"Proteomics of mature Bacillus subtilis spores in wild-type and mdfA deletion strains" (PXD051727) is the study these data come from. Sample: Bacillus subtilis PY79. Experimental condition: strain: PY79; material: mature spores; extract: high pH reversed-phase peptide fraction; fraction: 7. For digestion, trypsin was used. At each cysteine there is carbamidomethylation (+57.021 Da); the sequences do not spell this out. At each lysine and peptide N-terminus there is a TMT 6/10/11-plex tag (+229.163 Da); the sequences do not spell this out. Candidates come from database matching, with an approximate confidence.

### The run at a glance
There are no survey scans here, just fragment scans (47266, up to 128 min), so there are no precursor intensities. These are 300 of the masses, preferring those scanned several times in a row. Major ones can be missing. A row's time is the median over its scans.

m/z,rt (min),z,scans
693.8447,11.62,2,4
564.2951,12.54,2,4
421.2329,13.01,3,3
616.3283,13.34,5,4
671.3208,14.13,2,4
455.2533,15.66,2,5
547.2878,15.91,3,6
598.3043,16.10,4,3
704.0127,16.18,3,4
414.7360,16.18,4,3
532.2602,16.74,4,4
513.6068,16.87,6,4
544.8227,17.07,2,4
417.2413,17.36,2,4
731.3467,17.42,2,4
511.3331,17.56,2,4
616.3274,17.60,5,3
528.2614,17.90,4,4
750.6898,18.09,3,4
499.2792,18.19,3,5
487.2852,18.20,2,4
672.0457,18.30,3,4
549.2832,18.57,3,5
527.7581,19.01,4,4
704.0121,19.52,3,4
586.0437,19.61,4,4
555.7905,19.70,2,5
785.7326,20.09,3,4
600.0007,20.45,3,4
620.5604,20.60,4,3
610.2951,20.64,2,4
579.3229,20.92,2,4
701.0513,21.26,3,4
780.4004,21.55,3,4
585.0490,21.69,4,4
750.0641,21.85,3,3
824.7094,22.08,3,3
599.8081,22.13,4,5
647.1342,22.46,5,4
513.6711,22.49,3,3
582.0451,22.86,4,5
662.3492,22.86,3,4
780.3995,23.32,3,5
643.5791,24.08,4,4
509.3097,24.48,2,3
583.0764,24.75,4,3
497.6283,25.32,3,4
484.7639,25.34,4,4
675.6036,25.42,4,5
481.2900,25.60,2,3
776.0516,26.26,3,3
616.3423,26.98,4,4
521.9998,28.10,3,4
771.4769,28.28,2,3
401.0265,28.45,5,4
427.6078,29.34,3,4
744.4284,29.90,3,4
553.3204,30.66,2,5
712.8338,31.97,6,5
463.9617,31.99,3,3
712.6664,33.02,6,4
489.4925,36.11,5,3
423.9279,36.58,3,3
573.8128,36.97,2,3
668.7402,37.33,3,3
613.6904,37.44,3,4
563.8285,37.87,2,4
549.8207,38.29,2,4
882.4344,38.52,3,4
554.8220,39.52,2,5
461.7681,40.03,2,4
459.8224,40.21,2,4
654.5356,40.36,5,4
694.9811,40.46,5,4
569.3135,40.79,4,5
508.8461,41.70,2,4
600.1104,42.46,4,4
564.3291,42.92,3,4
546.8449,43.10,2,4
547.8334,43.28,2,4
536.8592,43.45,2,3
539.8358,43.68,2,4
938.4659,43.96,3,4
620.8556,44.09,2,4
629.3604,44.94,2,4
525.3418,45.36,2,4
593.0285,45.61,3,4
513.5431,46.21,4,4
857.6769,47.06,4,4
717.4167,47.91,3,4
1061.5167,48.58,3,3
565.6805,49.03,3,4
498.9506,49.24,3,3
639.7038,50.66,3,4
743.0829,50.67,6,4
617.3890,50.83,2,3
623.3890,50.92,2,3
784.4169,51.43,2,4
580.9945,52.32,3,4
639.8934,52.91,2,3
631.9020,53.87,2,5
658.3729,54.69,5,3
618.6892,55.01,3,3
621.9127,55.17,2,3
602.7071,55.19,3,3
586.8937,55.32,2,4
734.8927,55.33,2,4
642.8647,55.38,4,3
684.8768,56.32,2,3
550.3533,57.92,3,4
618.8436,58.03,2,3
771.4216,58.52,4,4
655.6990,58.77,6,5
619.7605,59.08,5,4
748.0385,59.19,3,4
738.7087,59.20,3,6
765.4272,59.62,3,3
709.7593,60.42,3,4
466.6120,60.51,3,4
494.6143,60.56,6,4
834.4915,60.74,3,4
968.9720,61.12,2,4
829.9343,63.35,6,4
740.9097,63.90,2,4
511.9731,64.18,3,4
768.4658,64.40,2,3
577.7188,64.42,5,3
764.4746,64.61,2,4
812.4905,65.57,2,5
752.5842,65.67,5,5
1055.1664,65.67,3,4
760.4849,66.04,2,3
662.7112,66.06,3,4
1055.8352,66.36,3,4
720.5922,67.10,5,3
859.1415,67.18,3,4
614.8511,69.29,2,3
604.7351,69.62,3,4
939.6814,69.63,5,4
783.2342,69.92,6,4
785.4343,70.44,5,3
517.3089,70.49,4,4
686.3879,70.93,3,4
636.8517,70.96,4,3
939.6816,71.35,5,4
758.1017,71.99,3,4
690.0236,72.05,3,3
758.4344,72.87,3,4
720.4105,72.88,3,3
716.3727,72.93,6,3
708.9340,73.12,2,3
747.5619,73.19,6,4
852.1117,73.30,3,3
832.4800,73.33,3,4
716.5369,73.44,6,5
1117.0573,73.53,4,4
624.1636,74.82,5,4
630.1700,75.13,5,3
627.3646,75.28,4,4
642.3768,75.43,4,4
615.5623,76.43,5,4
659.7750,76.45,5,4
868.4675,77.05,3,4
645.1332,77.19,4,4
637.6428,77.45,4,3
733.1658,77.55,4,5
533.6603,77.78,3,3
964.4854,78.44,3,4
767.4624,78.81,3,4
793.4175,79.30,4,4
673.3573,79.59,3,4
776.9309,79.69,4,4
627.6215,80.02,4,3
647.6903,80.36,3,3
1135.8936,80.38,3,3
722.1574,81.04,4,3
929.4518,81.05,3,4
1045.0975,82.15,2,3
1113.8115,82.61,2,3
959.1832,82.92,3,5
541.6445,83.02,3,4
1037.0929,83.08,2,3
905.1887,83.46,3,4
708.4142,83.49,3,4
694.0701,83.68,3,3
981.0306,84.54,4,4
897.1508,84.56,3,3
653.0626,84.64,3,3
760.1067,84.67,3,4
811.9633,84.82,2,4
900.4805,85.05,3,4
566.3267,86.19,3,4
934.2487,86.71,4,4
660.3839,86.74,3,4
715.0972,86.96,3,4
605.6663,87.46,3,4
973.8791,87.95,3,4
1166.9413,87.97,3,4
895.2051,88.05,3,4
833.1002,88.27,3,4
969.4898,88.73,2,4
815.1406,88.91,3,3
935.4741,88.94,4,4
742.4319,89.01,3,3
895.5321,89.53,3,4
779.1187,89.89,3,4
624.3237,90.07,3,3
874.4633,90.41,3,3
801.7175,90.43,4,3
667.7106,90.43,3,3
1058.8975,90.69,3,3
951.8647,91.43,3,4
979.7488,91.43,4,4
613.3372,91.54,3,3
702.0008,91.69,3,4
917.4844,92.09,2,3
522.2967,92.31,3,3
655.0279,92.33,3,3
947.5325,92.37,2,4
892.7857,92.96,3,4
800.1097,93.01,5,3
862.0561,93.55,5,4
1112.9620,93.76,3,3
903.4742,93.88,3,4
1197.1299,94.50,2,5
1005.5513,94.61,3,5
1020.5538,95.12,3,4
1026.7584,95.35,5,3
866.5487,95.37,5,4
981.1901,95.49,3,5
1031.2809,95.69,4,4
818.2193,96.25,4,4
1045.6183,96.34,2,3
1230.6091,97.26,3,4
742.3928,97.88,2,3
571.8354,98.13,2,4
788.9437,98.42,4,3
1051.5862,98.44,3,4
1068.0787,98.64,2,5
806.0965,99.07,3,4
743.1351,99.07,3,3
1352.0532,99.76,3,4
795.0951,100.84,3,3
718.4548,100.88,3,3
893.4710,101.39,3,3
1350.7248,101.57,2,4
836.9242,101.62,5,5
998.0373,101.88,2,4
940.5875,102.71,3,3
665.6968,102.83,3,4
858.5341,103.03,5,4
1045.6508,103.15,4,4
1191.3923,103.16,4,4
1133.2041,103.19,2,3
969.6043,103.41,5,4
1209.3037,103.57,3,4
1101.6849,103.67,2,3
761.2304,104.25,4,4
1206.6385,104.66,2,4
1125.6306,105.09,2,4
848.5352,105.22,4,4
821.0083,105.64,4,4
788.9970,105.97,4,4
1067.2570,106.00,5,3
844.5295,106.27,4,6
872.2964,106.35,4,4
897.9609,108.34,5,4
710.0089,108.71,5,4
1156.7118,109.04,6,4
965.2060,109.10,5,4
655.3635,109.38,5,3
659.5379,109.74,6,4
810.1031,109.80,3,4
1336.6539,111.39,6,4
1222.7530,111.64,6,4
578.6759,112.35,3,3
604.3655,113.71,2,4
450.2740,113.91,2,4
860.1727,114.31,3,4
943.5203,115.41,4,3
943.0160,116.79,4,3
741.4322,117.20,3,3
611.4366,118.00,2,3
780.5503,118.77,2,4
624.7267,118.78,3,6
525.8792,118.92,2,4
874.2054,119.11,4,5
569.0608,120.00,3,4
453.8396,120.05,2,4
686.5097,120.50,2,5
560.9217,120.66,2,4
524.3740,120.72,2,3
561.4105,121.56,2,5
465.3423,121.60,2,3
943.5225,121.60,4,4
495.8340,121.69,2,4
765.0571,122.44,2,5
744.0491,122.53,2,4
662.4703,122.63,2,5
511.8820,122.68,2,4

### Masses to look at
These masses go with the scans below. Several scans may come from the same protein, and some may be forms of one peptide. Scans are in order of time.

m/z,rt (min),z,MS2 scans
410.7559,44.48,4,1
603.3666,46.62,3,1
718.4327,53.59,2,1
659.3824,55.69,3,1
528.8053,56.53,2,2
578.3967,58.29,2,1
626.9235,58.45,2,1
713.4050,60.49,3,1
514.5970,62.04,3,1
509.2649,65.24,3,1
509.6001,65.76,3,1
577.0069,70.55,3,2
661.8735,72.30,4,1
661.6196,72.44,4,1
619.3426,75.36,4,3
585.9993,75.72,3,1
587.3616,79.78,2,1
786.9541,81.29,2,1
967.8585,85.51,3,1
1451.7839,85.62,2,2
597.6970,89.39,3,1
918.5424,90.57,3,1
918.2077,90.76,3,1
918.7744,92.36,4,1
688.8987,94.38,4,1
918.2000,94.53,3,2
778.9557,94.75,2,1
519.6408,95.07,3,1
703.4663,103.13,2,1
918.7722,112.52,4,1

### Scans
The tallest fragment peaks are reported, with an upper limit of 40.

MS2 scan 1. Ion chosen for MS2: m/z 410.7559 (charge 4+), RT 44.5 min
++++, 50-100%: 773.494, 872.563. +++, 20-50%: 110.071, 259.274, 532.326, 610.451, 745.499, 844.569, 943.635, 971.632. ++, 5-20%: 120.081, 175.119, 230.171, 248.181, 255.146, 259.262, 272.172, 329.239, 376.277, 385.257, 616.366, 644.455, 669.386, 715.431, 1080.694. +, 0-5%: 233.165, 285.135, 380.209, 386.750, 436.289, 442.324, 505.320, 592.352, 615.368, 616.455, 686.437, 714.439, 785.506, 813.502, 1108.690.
Likeliest peptide: GKEVVHFIPR (firm)
Explained peaks:
ion	m/z
b3	773.494
b4	872.563
imm(H)	110.071
a4	844.569
b5	971.632
a3	745.499
y4	532.326
a5	943.635
y2	272.172
y5	669.386
y2-NH3	255.146
cleaved tag	230.171
y1	175.119
imm(F)	120.081
y3	385.257
b2	644.455
a6	1080.694
a2	616.455
b6	1108.690
int. HF	285.135

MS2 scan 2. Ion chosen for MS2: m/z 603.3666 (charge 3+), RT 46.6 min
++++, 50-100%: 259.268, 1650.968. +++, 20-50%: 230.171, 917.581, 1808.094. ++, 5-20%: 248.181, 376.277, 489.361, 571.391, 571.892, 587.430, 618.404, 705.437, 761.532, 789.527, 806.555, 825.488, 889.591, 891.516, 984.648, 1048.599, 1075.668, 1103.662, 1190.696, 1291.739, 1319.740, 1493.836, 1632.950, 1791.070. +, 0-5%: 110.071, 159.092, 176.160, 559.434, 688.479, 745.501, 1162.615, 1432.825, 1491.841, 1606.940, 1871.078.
Likeliest peptide: KTTQWSEIK (firm)
Explained peaks:
ion	m/z
prec	1808.094
b4	917.581
cleaved tag	230.171
y1	376.277
a4	889.591
y4	705.437
b7	1319.740
a5	1075.668
b6	1190.696
y2	489.361
b3	789.527
a3	761.532
y5	891.516
b5	1103.662
a7	1291.739
y3	618.404
b1	587.430
a1	559.434
imm(W)	159.092
b2	688.479
b8	1432.825

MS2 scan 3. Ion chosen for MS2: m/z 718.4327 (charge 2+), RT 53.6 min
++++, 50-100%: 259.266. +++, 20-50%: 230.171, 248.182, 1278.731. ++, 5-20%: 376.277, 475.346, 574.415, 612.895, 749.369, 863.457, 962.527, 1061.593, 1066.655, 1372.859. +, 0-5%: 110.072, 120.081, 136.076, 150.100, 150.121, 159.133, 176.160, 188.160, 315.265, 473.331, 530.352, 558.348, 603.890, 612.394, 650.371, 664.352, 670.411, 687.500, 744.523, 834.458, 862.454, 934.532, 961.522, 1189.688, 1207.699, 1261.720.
Likeliest peptide: PDSYGIVVK (good)
Explained peaks:
ion	m/z
cleaved tag	230.171
y1	376.277
y2	475.346
y3	574.415
b5	749.369
b6	862.454
a6	834.458
y5	744.523
imm(Y)	136.076
b7	961.522
y4	687.500

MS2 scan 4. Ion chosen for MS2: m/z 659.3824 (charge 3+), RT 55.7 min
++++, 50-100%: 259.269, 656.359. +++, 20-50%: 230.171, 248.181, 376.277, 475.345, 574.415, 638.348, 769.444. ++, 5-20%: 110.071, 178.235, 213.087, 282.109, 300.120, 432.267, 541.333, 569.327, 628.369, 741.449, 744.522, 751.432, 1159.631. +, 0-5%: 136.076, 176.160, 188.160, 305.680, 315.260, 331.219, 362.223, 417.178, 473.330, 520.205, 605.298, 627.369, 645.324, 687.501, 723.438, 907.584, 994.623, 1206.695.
Likeliest peptide: TTHSIPDSYGIVVK as its M+1 isotope (firm)
Explained peaks:
ion	m/z
b4	656.359
y1	376.277
cleaved tag	230.171
y3	574.415
b4-H2O	638.348
b5	769.444
y2	475.345
b3	569.327
y5	744.522
a5	741.449
b5-H2O	751.432
a4	628.369
int. PDS	300.120
a3	541.333
imm(H)	110.071
int. PDS-H2O	282.109
int. PD	213.087
b2	432.267
y6	907.584
y9	1206.695
int. PDSYG	520.205
imm(Y)	136.076
y4	687.501
b1	331.219
y7	994.623

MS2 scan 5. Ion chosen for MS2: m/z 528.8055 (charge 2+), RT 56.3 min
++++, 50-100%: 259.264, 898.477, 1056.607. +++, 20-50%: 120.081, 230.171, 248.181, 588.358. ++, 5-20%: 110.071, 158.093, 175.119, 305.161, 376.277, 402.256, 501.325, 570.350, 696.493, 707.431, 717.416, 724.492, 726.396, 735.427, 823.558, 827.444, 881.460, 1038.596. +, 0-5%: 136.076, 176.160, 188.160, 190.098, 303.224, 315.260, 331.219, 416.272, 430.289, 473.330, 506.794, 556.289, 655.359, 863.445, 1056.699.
Likeliest peptide: TAVSFFR (firm)
Explained peaks:
ion	m/z
prec	1056.607
cleaved tag	230.171
b4	588.358
imm(F)	120.081
y1	175.119
b3	501.325
b5	735.427
b4-H2O	570.350
y6	726.396
b2	402.256
y2-NH3	305.161
a5	707.431
b5-H2O	717.416
y1-NH3	158.093
b1	331.219
a3	473.330
y4	556.289
y5	655.359
a1	303.224

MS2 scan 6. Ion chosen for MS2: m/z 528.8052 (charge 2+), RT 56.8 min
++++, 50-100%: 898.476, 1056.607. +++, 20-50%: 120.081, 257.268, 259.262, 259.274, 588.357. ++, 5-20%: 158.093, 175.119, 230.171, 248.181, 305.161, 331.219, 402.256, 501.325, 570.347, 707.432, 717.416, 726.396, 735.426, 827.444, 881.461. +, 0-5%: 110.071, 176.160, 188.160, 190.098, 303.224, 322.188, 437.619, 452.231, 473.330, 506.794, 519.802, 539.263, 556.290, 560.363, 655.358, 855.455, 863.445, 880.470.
Same precursor as scan 5. Shared peaks include scan 5's b2, b3, b4, b5, y1, y4, y5 and y6.
Likeliest peptide: TAVSFFR (firm)
Explained peaks:
ion	m/z
prec	1056.607
b4	588.357
imm(F)	120.081
y1	175.119
b3	501.325
cleaved tag	230.171
b5	735.426
b4-H2O	570.347
y6	726.396
y2-NH3	305.161
b2	402.256
a5	707.432
b5-H2O	717.416
b1	331.219
y1-NH3	158.093
y4	556.290
y5	655.358
prec-H2O²⁺	519.802
a3	473.330
a1	303.224
y3-NH3	452.231
y4-NH3	539.263
y2	322.188
a4	560.363

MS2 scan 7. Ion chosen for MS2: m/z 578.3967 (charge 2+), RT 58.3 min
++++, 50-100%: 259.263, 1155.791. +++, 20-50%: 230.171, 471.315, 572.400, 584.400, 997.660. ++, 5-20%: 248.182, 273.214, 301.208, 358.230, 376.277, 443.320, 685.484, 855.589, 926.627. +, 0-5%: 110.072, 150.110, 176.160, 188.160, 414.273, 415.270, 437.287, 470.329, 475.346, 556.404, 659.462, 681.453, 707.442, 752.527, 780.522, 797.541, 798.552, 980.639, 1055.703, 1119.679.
Likeliest peptide: AGILPVK (firm)
Explained peaks:
ion	m/z
prec	1155.791
y3	572.400
b3	471.315
b4	584.400
cleaved tag	230.171
y1	376.277
y4	685.484
a3	443.320
b2	358.230
y6	855.589
b1	301.208
a1	273.214
a4	556.404
y2	475.346
b6	780.522
b5	681.453
a6	752.527

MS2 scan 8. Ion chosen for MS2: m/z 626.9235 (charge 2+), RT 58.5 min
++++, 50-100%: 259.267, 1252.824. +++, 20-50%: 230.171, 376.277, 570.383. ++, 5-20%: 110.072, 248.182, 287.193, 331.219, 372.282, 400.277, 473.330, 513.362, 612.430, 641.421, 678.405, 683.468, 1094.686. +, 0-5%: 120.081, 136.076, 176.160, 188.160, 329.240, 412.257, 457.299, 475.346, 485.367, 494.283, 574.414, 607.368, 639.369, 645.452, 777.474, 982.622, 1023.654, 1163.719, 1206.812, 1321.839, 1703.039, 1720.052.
Likeliest peptide: GLIVAPPK (firm)
Explained peaks:
ion	m/z
cleaved tag	230.171
y3	570.383
y1	376.277
b4	612.430
b3	513.362
y2	473.330
b5	683.468
b2	400.277
y4	641.421
b1	287.193
a2	372.282
a3	485.367

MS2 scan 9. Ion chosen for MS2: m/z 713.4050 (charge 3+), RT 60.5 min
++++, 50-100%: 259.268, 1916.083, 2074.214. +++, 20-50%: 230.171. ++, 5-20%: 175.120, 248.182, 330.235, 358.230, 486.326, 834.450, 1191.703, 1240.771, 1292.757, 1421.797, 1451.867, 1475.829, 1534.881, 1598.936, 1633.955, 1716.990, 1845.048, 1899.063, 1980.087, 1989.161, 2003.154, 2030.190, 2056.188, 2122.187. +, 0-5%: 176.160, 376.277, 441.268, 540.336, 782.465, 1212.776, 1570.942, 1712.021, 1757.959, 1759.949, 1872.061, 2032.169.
Likeliest peptide: QM[+15.9949]VLETKPNFLSTR (firm)
Explained peaks:
ion	m/z
cleaved tag	230.171
y7	834.450
b7-CH4SO	1240.771
y13-CH4SO	1716.990
y9	1292.757
y11	1534.881
b1	358.230
b12-H2O	1845.048
y12	1633.955
a1	330.235
y8	1191.703
b10-CH4SO	1598.936
y10	1421.797
y1	175.120
b9-CH4SO	1451.867
b3-CH4SO	540.336
b5-CH4SO	782.465
b2-CH4SO	441.268
b11-CH4SO	1712.021

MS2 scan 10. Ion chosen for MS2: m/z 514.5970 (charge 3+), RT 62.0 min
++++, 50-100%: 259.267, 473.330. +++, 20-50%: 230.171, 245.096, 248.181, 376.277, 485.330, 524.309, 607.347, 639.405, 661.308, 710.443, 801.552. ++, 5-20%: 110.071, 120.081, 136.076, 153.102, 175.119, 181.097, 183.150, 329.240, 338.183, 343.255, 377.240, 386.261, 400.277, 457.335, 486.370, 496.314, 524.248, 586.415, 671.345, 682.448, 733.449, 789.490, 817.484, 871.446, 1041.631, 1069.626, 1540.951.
Likeliest peptide: FFM[+15.9949]PIHGEYR (firm)
Explained peaks:
ion	m/z
y5	661.308
cleaved tag	230.171
b2	524.309
b3-CH4SO	607.347
imm(H)	110.071
y4	524.248
b3	671.345
y2	338.183
b1	377.240
imm(F)	120.081
a2	496.314
y7	871.446
imm(Y)	136.076
y1	175.119
b5-CH4SO	817.484

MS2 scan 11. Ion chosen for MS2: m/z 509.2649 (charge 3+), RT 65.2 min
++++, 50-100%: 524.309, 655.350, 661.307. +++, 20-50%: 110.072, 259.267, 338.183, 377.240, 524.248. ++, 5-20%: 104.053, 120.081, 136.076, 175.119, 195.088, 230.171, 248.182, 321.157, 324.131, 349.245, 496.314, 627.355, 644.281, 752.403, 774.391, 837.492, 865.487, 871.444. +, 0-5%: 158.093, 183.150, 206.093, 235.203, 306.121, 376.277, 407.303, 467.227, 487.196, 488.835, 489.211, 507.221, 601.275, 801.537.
Against scan 10, the neutral mass is about 16.00 Da lighter. The peaks in common include that scan's b1, b2, y1, y2, y4, y5 and y7. Shifted by that mass: that scan's b3 to 655.350.
Likeliest peptide: FFMPIHGEYR (firm)
Explained peaks:
ion	m/z
b3	655.350
b2	524.309
y5	661.307
y4	524.248
imm(H)	110.072
b1	377.240
y2	338.183
y7	871.444
a3	627.355
a2	496.314
cleaved tag	230.171
b5	865.487
y6	774.391
y1	175.119
a5	837.492
imm(M)	104.053
b4	752.403
y2-NH3	321.157
imm(F)	120.081
imm(Y)	136.076
y5-NH3	644.281
int. HG	195.088
int. HGE	324.131
a1	349.245
int. HGE-H2O	306.121
y3	467.227
y1-NH3	158.093
y4-NH3	507.221
int. HGEY	487.196

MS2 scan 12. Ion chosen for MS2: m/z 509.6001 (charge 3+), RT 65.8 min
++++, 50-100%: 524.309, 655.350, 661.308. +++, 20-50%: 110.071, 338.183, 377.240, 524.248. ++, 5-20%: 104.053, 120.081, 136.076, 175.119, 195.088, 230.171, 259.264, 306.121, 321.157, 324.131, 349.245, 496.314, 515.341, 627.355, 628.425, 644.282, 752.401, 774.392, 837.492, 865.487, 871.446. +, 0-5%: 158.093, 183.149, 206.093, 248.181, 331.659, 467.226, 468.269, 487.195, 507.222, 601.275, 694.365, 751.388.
Likeliest peptide: FFMPIHGEYR as its M+1 isotope (firm)
Explained peaks:
ion	m/z
b3	655.350
b2	524.309
y5	661.308
y4	524.248
imm(H)	110.071
b1	377.240
y2	338.183
y7	871.446
a3	627.355
a2	496.314
cleaved tag	230.171
imm(F)	120.081
b5	865.487
y1	175.119
y6	774.392
b4	752.401
imm(M)	104.053
y2-NH3	321.157
a1	349.245
a5	837.492
y5-NH3	644.282
int. HG	195.088
imm(Y)	136.076
int. HGE	324.131
int. HGE-H2O	306.121
int. HGEY	487.195
y1-NH3	158.093
y3	467.226
y4-NH3	507.222

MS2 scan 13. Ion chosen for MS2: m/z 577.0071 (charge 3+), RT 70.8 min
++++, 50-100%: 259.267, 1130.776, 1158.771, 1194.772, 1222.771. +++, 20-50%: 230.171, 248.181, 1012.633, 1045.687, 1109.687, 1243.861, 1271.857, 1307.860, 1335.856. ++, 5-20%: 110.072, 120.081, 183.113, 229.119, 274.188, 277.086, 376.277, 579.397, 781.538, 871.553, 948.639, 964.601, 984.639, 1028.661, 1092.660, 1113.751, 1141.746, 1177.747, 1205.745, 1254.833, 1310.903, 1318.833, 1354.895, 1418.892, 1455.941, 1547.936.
Likeliest peptide: RRPM[+15.9949]ILPIIM[+15.9949]EV (good)
Explained peaks:
ion	m/z
b8	1222.771
a8	1194.772
b8-CH4SO	1158.771
b9	1335.856
b7	1109.687
a9	1307.860
b9-CH4SO	1271.857
b7-CH4SO	1045.687
b6	1012.633
cleaved tag	230.171
y2-H2O	229.119
b10-CH4SO	1418.892
b8-NH3	1205.745
b7-NH3	1092.660
b9-NH3	1318.833
a6	984.639
b11-CH4SO	1547.936

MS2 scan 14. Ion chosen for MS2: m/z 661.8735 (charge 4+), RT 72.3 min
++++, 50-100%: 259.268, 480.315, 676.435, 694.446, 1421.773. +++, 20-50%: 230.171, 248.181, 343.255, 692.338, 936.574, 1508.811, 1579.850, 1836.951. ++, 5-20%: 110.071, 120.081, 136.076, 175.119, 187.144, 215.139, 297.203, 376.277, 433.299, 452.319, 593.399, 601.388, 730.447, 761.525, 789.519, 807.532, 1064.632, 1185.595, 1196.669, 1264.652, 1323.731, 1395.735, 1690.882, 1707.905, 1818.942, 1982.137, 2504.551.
Likeliest peptide: IHITLEQASPQFKPFTGDR as its M+1 isotope (firm)
Explained peaks:
ion	m/z
y10	1421.773
b2	480.315
b4	694.446
b4-H2O	676.435
cleaved tag	230.171
y11	1508.811
b6	936.574
y6	692.338
b1	343.255
y14	1836.951
y12	1579.850
b3	593.399
y13	1707.905
b5	807.532
y8	1196.669
y13-NH3	1690.882
imm(H)	110.071
y1	175.119
b7	1064.632
y14-H2O	1818.942
b3²⁺	297.203
int. IT-CO	187.144
b5-H2O	789.519
a2	452.319
imm(F)	120.081
int. PQFK	730.447
int. IT	215.139

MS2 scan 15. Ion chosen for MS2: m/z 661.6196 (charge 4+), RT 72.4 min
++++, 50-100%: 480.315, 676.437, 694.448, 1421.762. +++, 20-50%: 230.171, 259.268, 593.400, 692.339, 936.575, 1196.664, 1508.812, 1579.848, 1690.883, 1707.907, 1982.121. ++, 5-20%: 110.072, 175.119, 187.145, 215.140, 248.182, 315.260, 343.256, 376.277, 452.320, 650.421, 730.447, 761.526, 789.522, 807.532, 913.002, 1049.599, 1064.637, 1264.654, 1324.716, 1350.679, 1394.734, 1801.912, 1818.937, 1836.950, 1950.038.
Likeliest peptide: IHITLEQASPQFKPFTGDR (firm)
Explained peaks:
ion	m/z
b2	480.315
b4-H2O	676.437
b4	694.448
y11	1508.812
b6	936.575
y12	1579.848
y6	692.339
b3	593.400
cleaved tag	230.171
y13	1707.907
y8	1196.664
y13-NH3	1690.883
b5	807.532
b1	343.256
y14	1836.950
y7	1049.599
y1	175.119
a2	452.320
b7	1064.637
y14-H2O	1818.937
int. PQFK	730.447
b5-H2O	789.522
y9	1324.716
a1	315.260
y15	1950.038
int. IT-CO	187.145
imm(H)	110.072
int. IT	215.140

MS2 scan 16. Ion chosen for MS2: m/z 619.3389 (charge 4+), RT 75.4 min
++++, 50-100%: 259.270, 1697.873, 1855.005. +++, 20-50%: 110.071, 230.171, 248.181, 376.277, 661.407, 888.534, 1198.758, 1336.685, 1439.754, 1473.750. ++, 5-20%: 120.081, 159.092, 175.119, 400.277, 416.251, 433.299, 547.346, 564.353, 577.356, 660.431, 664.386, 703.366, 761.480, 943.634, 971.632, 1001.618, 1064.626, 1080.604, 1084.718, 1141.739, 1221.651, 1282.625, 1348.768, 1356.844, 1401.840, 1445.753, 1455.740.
Likeliest peptide: GLFITHGHEDHIGGIPYLLR (good)
Explained peaks:
ion	m/z
cleaved tag	230.171
y5	661.407
y8	888.534
b10	1336.685
imm(H)	110.071
b11	1473.750
b3	547.346
b11-H2O	1455.740
a11	1445.753
b5	761.480
b4	660.431
y1	175.119
imm(F)	120.081
y9	1001.618
y4	564.353
b2	400.277

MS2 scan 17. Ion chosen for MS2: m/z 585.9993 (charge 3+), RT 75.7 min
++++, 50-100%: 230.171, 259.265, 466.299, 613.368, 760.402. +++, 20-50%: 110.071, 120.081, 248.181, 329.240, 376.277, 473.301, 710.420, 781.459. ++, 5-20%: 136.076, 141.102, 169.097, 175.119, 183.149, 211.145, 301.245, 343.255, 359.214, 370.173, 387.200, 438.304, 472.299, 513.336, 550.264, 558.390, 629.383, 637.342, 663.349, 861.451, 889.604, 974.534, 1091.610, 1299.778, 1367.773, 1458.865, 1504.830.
Likeliest peptide: VHFPALTPLYPDR as its M+1 isotope (firm)
Explained peaks:
ion	m/z
b3	613.368
b2	466.299
y6	760.402
cleaved tag	230.171
b5	781.459
imm(F)	120.081
imm(H)	110.071
b1	329.240
b4	710.420
y4	550.264
y1	175.119
y5	663.349
imm(Y)	136.076
a2	438.304
int. PA	169.097
y3	387.200
y3-NH3	370.173
y7	861.451
int. PL-CO	183.149
int. PL	211.145
a1	301.245
y8	974.534
int. PA-CO	141.102

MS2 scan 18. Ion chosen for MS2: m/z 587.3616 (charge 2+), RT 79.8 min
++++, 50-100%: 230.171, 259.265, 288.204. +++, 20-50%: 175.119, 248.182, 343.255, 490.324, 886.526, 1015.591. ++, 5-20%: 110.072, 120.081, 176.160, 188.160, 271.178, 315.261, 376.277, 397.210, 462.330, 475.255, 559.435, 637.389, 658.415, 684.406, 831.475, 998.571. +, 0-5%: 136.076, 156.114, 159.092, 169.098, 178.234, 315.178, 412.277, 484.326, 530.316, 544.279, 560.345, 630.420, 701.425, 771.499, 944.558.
Likeliest peptide: IFPAIDIR (firm)
Explained peaks:
ion	m/z
y2	288.204
cleaved tag	230.171
b1	343.255
b6	886.526
b2	490.324
y1	175.119
a1	315.261
b4	658.415
y7	831.475
int. PAID	397.210
y6	684.406
y2-NH3	271.178
imm(F)	120.081
a2	462.330
b5	771.499
a4	630.420
int. PA	169.098

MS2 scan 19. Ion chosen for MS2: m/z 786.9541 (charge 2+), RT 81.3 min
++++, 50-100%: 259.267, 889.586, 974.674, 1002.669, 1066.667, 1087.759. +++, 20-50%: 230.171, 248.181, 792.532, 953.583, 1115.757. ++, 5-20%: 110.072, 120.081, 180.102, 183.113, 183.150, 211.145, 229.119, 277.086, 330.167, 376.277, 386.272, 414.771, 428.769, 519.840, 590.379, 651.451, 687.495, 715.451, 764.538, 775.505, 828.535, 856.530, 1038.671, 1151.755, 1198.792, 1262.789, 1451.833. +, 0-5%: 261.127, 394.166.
Against scan 13, the neutral mass is about 156.11 Da lighter. Moved by the same mass: that scan's b6 to 856.530 (b5 here), b7 to 953.583 (b6 here), b8 to 1066.667 (b7 here).
Likeliest peptide: RPM[+15.9949]ILPIIM[+15.9949]EV (firm)
Explained peaks:
ion	m/z
b7-CH4SO	1002.669
b6-CH4SO	889.586
b7	1066.667
b6	953.583
b8-CH4SO	1115.757
cleaved tag	230.171
b5-CH4SO	792.532
a7	1038.671
b5²⁺	428.769
y2-H2O	229.119
b9-CH4SO	1262.789
b1	386.272
b5	856.530
b8²⁺	590.379
y3-CH4SO	330.167
a5	828.535
y3	394.166

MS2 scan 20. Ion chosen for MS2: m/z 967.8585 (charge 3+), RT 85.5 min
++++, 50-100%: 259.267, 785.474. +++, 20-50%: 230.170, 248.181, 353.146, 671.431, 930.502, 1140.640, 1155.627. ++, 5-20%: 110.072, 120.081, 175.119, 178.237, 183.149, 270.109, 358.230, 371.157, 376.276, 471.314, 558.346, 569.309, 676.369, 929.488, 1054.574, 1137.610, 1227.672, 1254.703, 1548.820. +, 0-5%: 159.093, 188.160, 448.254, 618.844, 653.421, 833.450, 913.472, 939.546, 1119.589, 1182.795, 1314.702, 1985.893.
Likeliest peptide: QISINPGDTVVFSSSPIPGNTISVSR (firm)
Explained peaks:
ion	m/z
b5	785.474
y9	930.502
y11	1140.640
cleaved tag	230.170
b9	1155.627
b4	671.431
int. PGD	270.109
b9-H2O	1137.610
b3	558.346
b2	471.314
y12	1227.672
int. PGDT	371.157
imm(F)	120.081
b1	358.230
b8	1054.574
y1	175.119
b10	1254.703
y13	1314.702
b4-H2O	653.421
y4	448.254
b7	939.546
y8	833.450
y9-NH3	913.472

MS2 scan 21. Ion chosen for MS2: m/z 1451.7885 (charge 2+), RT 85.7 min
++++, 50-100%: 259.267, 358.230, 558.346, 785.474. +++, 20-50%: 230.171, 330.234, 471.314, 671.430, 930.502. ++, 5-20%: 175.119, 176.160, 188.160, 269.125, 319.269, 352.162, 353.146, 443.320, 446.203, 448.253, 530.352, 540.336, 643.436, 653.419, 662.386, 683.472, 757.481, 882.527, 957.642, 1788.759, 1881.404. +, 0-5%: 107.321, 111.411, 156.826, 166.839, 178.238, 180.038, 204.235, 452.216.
Likeliest peptide: QISINPGDTVVFSSSPIPGNTISVSR as its M+1 isotope (good)
Explained peaks:
ion	m/z
b1	358.230
b3	558.346
b5	785.474
y9	930.502
cleaved tag	230.171
b2	471.314
b4	671.430
a1	330.234
b3-H2O	540.336
b4-H2O	653.419
a4	643.436
a2	443.320
y1	175.119
int. NPG	269.125
a5	757.481
a3	530.352
y6	662.386
b6	882.527
y4	448.253

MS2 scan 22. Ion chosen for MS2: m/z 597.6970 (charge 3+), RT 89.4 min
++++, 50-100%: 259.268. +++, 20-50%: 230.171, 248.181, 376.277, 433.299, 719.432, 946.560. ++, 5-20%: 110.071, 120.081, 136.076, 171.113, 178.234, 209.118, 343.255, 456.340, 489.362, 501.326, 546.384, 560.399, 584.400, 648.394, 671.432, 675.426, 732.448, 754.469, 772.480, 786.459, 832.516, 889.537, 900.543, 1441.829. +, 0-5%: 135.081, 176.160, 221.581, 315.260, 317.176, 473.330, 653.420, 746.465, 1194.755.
Likeliest peptide: TAVFALGGLGEIGK (firm)
Explained peaks:
ion	m/z
b5	719.432
cleaved tag	230.171
y2	433.299
y1	376.277
b8	946.560
b4	648.394
imm(F)	120.081
y5	732.448
y3	546.384
y4	675.426
b3	501.326
int. AV	171.113
b7	889.537
b6	832.516
a3	473.330

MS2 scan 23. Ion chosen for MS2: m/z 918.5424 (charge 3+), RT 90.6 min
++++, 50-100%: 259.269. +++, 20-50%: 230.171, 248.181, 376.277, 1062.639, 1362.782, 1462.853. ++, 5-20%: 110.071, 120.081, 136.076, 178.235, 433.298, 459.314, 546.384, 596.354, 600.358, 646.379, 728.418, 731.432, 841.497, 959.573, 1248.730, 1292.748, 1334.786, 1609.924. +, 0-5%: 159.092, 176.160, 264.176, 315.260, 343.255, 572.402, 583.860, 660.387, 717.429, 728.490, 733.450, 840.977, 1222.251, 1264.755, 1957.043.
Likeliest peptide: FVKNDQTAVFALGGLGEIGK as its M+2 isotope (good)
Explained peaks:
ion	m/z
b8	1362.782
cleaved tag	230.171
b5	1062.639
y1	376.277
b7²⁺	646.379
y2	433.298
y8	959.573
a8	1334.786
y3	546.384
b9²⁺	731.432
imm(F)	120.081

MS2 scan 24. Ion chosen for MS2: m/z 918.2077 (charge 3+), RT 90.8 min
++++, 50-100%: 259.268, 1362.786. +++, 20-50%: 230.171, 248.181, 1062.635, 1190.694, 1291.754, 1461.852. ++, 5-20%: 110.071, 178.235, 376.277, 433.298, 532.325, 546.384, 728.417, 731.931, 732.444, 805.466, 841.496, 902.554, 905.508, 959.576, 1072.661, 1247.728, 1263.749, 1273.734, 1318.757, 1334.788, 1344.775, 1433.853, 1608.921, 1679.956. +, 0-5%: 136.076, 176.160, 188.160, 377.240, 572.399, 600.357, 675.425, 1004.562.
Likeliest peptide: FVKNDQTAVFALGGLGEIGK as its M+1 isotope (firm)
Explained peaks:
ion	m/z
b8	1362.786
b7	1291.754
b5	1062.635
b9	1461.852
cleaved tag	230.171
b6	1190.694
y8	959.576
y2	433.298
y5	732.444
b10	1608.921
a8	1334.788
y1	376.277
b8-H2O	1344.775
y3	546.384
a9	1433.853
a7	1263.749
b11	1679.956
b7-H2O	1273.734
y9	1072.661
y7	902.554
y4	675.425
b1	377.240

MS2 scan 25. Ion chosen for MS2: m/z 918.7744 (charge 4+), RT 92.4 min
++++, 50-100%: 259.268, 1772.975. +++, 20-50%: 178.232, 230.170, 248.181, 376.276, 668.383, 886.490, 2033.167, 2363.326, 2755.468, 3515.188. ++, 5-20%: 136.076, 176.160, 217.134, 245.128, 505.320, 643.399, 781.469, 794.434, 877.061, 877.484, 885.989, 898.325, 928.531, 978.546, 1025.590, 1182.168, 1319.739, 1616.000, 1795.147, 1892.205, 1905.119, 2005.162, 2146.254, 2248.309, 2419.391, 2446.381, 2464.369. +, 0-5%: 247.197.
Likeliest peptide: KTTQWSEIKNEITDTLAPFLYEK (good)
Explained peaks:
ion	m/z
b11	2033.167
cleaved tag	230.170
y3	668.383
y1	376.276
y6	1025.590
y4	781.469
y2	505.320
b12	2146.254
b7	1319.739
a11	2005.162
y5	928.531
y17-H2O	2464.369
imm(Y)	136.076

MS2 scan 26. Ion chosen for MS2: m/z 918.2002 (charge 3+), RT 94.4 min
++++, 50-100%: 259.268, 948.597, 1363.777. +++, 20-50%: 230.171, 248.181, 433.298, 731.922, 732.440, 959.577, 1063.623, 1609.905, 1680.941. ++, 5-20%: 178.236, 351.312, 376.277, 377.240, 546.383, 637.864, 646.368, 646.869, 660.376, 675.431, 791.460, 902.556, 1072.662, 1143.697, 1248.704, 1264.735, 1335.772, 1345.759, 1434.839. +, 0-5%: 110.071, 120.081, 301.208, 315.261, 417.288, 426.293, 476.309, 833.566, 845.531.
Compared with scan 22, the neutral mass is about 961.51 Da heavier. The peaks in common include that scan's y1, y2, y3 and y4. Shifted by that mass: that scan's b4 to 1609.905 (b10 here), b5 to 1680.941 (b11 here).
Likeliest peptide: FVKN[+0.9840]DQTAVFALGGLGEIGK (firm)
Explained peaks:
ion	m/z
b8	1363.777
b4	948.597
cleaved tag	230.171
b5	1063.623
b10	1609.905
b9²⁺	731.922
y8	959.577
y2	433.298
b11	1680.941
b7²⁺	646.869
a8	1335.772
y1	376.277
y3	546.383
b8-H2O	1345.759
b7-H2O²⁺	637.864
y7	902.556
y4	675.431
y9	1072.662
b1	377.240
y10	1143.697
b3	833.566
b2	476.309
b3²⁺	417.288
imm(F)	120.081
y6	845.531

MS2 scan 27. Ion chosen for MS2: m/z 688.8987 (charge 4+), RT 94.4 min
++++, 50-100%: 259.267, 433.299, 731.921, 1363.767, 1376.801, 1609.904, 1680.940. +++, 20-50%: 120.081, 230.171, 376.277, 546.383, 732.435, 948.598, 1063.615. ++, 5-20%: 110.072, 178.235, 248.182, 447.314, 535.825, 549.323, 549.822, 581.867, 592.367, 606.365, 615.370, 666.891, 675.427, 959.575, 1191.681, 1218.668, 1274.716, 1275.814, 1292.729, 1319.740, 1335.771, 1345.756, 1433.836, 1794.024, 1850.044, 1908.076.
The same neutral mass as scan 26, at another charge and at about the same time. Recurring here: scan 26's b9²⁺, b10, b11, y1, y2, y3, y4 and y8.
Likeliest peptide: FVKN[+0.9840]DQTAVFALGGLGEIGK (good)
Explained peaks:
ion	m/z
prec²⁺	1376.801
b8	1363.767
b11	1680.940
b10	1609.904
b9²⁺	731.921
y2	433.299
cleaved tag	230.171
imm(F)	120.081
y3	546.383
b4	948.598
y1	376.277
b5	1063.615
b8-H2O	1345.756
b14	1908.076
b7	1292.729
b7-H2O	1274.716
a8	1335.771
b12	1794.024
b6	1191.681
y4	675.427
y8	959.575

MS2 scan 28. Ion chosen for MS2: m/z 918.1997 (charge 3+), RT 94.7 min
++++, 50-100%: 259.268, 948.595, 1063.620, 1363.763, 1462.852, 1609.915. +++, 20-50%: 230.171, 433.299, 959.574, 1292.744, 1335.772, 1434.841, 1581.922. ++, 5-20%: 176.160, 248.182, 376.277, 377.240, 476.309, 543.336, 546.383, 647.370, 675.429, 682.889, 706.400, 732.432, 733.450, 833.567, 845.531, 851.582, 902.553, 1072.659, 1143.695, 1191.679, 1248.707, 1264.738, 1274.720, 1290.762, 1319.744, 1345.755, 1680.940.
Same precursor as scan 26 and at about the same time. The peaks in common include scan 26's y2, y3, y4, y6, y7, y8, y9 and y10.
Likeliest peptide: FVKN[+0.9840]DQTAVFALGGLGEIGK (firm)
Explained peaks:
ion	m/z
b8	1363.763
b4	948.595
b5	1063.620
b10	1609.915
cleaved tag	230.171
y2	433.299
y8	959.574
a8	1335.772
b7-H2O	1274.720
y3	546.383
b11	1680.940
b6	1191.679
b8-H2O	1345.755
b3	833.567
y1	376.277
y9	1072.659
y7	902.553
y10	1143.695
b1	377.240
y4	675.429
y11	1290.762
y6	845.531
b2	476.309

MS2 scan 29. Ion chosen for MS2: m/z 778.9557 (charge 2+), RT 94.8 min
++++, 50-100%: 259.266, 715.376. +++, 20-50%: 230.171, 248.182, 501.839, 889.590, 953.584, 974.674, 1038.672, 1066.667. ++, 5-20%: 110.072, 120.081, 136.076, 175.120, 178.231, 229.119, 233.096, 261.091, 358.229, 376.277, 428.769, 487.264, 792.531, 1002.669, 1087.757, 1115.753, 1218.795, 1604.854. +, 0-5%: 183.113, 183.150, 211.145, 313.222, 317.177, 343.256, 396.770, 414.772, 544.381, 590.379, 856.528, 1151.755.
Compared with scan 19, this peptide measures about 16.00 Da lighter. The peaks in common include that scan's b5, b5²⁺, b6, b7 and b8²⁺.
Likeliest peptide: RPM[+15.9949]ILPIIMEV (good)
Explained peaks:
ion	m/z
b7	1066.667
cleaved tag	230.171
b6-CH4SO	889.590
b6	953.584
a7	1038.672
b8-CH4SO	1115.753
b7-CH4SO	1002.669
y2-H2O	229.119
b5²⁺	428.769
b5-CH4SO	792.531
b8²⁺	590.379
b5	856.528

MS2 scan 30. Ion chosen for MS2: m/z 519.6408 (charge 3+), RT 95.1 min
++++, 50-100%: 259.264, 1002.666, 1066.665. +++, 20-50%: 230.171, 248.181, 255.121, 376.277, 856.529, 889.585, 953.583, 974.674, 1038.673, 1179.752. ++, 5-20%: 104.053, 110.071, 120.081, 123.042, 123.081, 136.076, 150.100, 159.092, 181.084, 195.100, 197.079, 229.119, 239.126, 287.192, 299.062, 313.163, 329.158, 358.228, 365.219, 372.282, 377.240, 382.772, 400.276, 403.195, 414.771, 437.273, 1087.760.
Same neutral mass as scan 29, at another charge and at about the same time. Recurring here: scan 29's b5, b6 and b7.
Likeliest peptide: RPM[+15.9949]ILPIIMEV (good)
Explained peaks:
ion	m/z
b7	1066.665
b7-CH4SO	1002.666
b6	953.583
a7	1038.673
b5	856.529
b6-CH4SO	889.585
b8	1179.752
cleaved tag	230.171
y2-H2O	229.119
imm(M)	104.053

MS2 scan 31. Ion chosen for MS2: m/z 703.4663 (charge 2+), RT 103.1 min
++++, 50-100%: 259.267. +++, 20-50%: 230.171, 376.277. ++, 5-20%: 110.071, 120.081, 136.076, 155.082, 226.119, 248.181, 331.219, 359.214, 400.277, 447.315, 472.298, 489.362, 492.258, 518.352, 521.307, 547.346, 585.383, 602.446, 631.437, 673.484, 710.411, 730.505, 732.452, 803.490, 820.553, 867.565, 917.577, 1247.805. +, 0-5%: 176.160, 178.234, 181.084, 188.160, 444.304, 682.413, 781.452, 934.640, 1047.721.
Likeliest peptide: ELIFAILK as its M+1 isotope (firm)
Explained peaks:
ion	m/z
cleaved tag	230.171
y1	376.277
b2	472.298
b1	359.214
b3	585.383
imm(F)	120.081
b5	803.490
b4	732.452
y2	489.362
y5	820.553
y4	673.484
y3	602.446
a1	331.219
a2	444.304

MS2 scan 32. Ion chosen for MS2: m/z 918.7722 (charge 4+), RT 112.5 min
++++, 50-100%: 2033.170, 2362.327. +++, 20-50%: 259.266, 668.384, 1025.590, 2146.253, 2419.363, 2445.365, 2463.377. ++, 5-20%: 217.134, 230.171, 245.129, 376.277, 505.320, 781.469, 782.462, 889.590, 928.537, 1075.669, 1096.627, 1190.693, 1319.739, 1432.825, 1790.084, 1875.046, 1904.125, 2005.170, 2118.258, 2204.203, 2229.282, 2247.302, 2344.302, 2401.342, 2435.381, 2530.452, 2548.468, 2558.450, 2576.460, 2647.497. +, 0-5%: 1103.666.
Same precursor as scan 25, but 20 min later. The peaks in common include scan 25's b11, b12, y1, y2, y3, y4, y5 and y6.
Likeliest peptide: KTTQWSEIKNEITDTLAPFLYEK (firm)
Explained peaks:
ion	m/z
b14	2362.327
b11	2033.170
b15-H2O	2445.365
b15	2463.377
y3	668.384
y6	1025.590
b12	2146.253
y2	505.320
cleaved tag	230.171
y1	376.277
b7	1319.739
a15	2435.381
b10	1904.125
y4	781.469
b13	2247.302
b9	1790.084
int. PF-CO	217.134
a11	2005.170
int. PF	245.129
b16	2576.460
y5	928.537
b17	2647.497
a12	2118.258
b16-H2O	2558.450
b6	1190.693
a16	2548.468
b14-H2O	2344.302
y7	1096.627
a5	1075.669
b8	1432.825
b13-H2O	2229.282
b5	1103.666

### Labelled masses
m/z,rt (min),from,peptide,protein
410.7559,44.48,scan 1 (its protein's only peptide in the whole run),GKEVVHFIPR,brxA (rests on one peptide)
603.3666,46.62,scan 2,KTTQWSEIK,rnjA
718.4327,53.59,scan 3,PDSYGIVVK,rnjA
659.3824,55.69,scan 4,TTHSIPDSYGIVVK as its M+1 isotope,rnjA
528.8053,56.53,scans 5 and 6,TAVSFFR,rnjA
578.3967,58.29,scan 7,AGILPVK,yfhB
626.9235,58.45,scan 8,GLIVAPPK,rho
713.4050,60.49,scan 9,QM[+15.9949]VLETKPNFLSTR,rho
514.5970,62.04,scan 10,FFM[+15.9949]PIHGEYR,rnjA
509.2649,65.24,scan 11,FFMPIHGEYR,rnjA
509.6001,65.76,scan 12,FFMPIHGEYR as its M+1 isotope,rnjA
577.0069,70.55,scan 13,RRPM[+15.9949]ILPIIM[+15.9949]EV,rnjA
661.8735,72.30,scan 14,IHITLEQASPQFKPFTGDR as its M+1 isotope,yfhB
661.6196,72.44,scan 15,IHITLEQASPQFKPFTGDR,yfhB
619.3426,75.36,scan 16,GLFITHGHEDHIGGIPYLLR,rnjA
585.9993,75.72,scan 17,VHFPALTPLYPDR as its M+1 isotope,rho
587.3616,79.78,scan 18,IFPAIDIR,rho
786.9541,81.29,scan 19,RPM[+15.9949]ILPIIM[+15.9949]EV,rnjA
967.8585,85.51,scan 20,QISINPGDTVVFSSSPIPGNTISVSR,rnjA
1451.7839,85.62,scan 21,QISINPGDTVVFSSSPIPGNTISVSR as its M+1 isotope,rnjA
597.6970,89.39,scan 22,TAVFALGGLGEIGK,rnjA
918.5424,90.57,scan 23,FVKNDQTAVFALGGLGEIGK as its M+2 isotope,rnjA
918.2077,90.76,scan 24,FVKNDQTAVFALGGLGEIGK as its M+1 isotope,rnjA
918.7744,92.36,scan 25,KTTQWSEIKNEITDTLAPFLYEK,rnjA
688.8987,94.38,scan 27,FVKN[+0.9840]DQTAVFALGGLGEIGK,rnjA
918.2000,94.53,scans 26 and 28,FVKN[+0.9840]DQTAVFALGGLGEIGK,rnjA
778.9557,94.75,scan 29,RPM[+15.9949]ILPIIMEV,rnjA
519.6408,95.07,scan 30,RPM[+15.9949]ILPIIMEV,rnjA
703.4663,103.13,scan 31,ELIFAILK as its M+1 isotope,rho
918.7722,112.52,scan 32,KTTQWSEIKNEITDTLAPFLYEK,rnjA

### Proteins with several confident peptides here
- Scans 2, 3, 4, 5, 6, 10, 11, 12, 13, 16, 19, 20, 21, 22, 23, 24, 25, 26, 27, 28, 29, 30 and 32: 12 peptides of Ribonuclease J1 (rnjA, Q45493). These scans cover residues 3-22, 69-88, 133-153, 318-343, 385-394, 519-541 and 544-555 of its 555 residues.
- Scans 7, 14 and 15: 2 peptides of Uncharacterized isomerase YfhB (yfhB, O31570). These scans cover residues 102-108 and 116-134 of its 293 residues.
- Scans 8, 9, 17, 18 and 31: 5 peptides of Transcription termination factor Rho (rho, Q03222). These scans cover residues 36-43, 133-159, 173-180 and 353-360 of its 427 residues.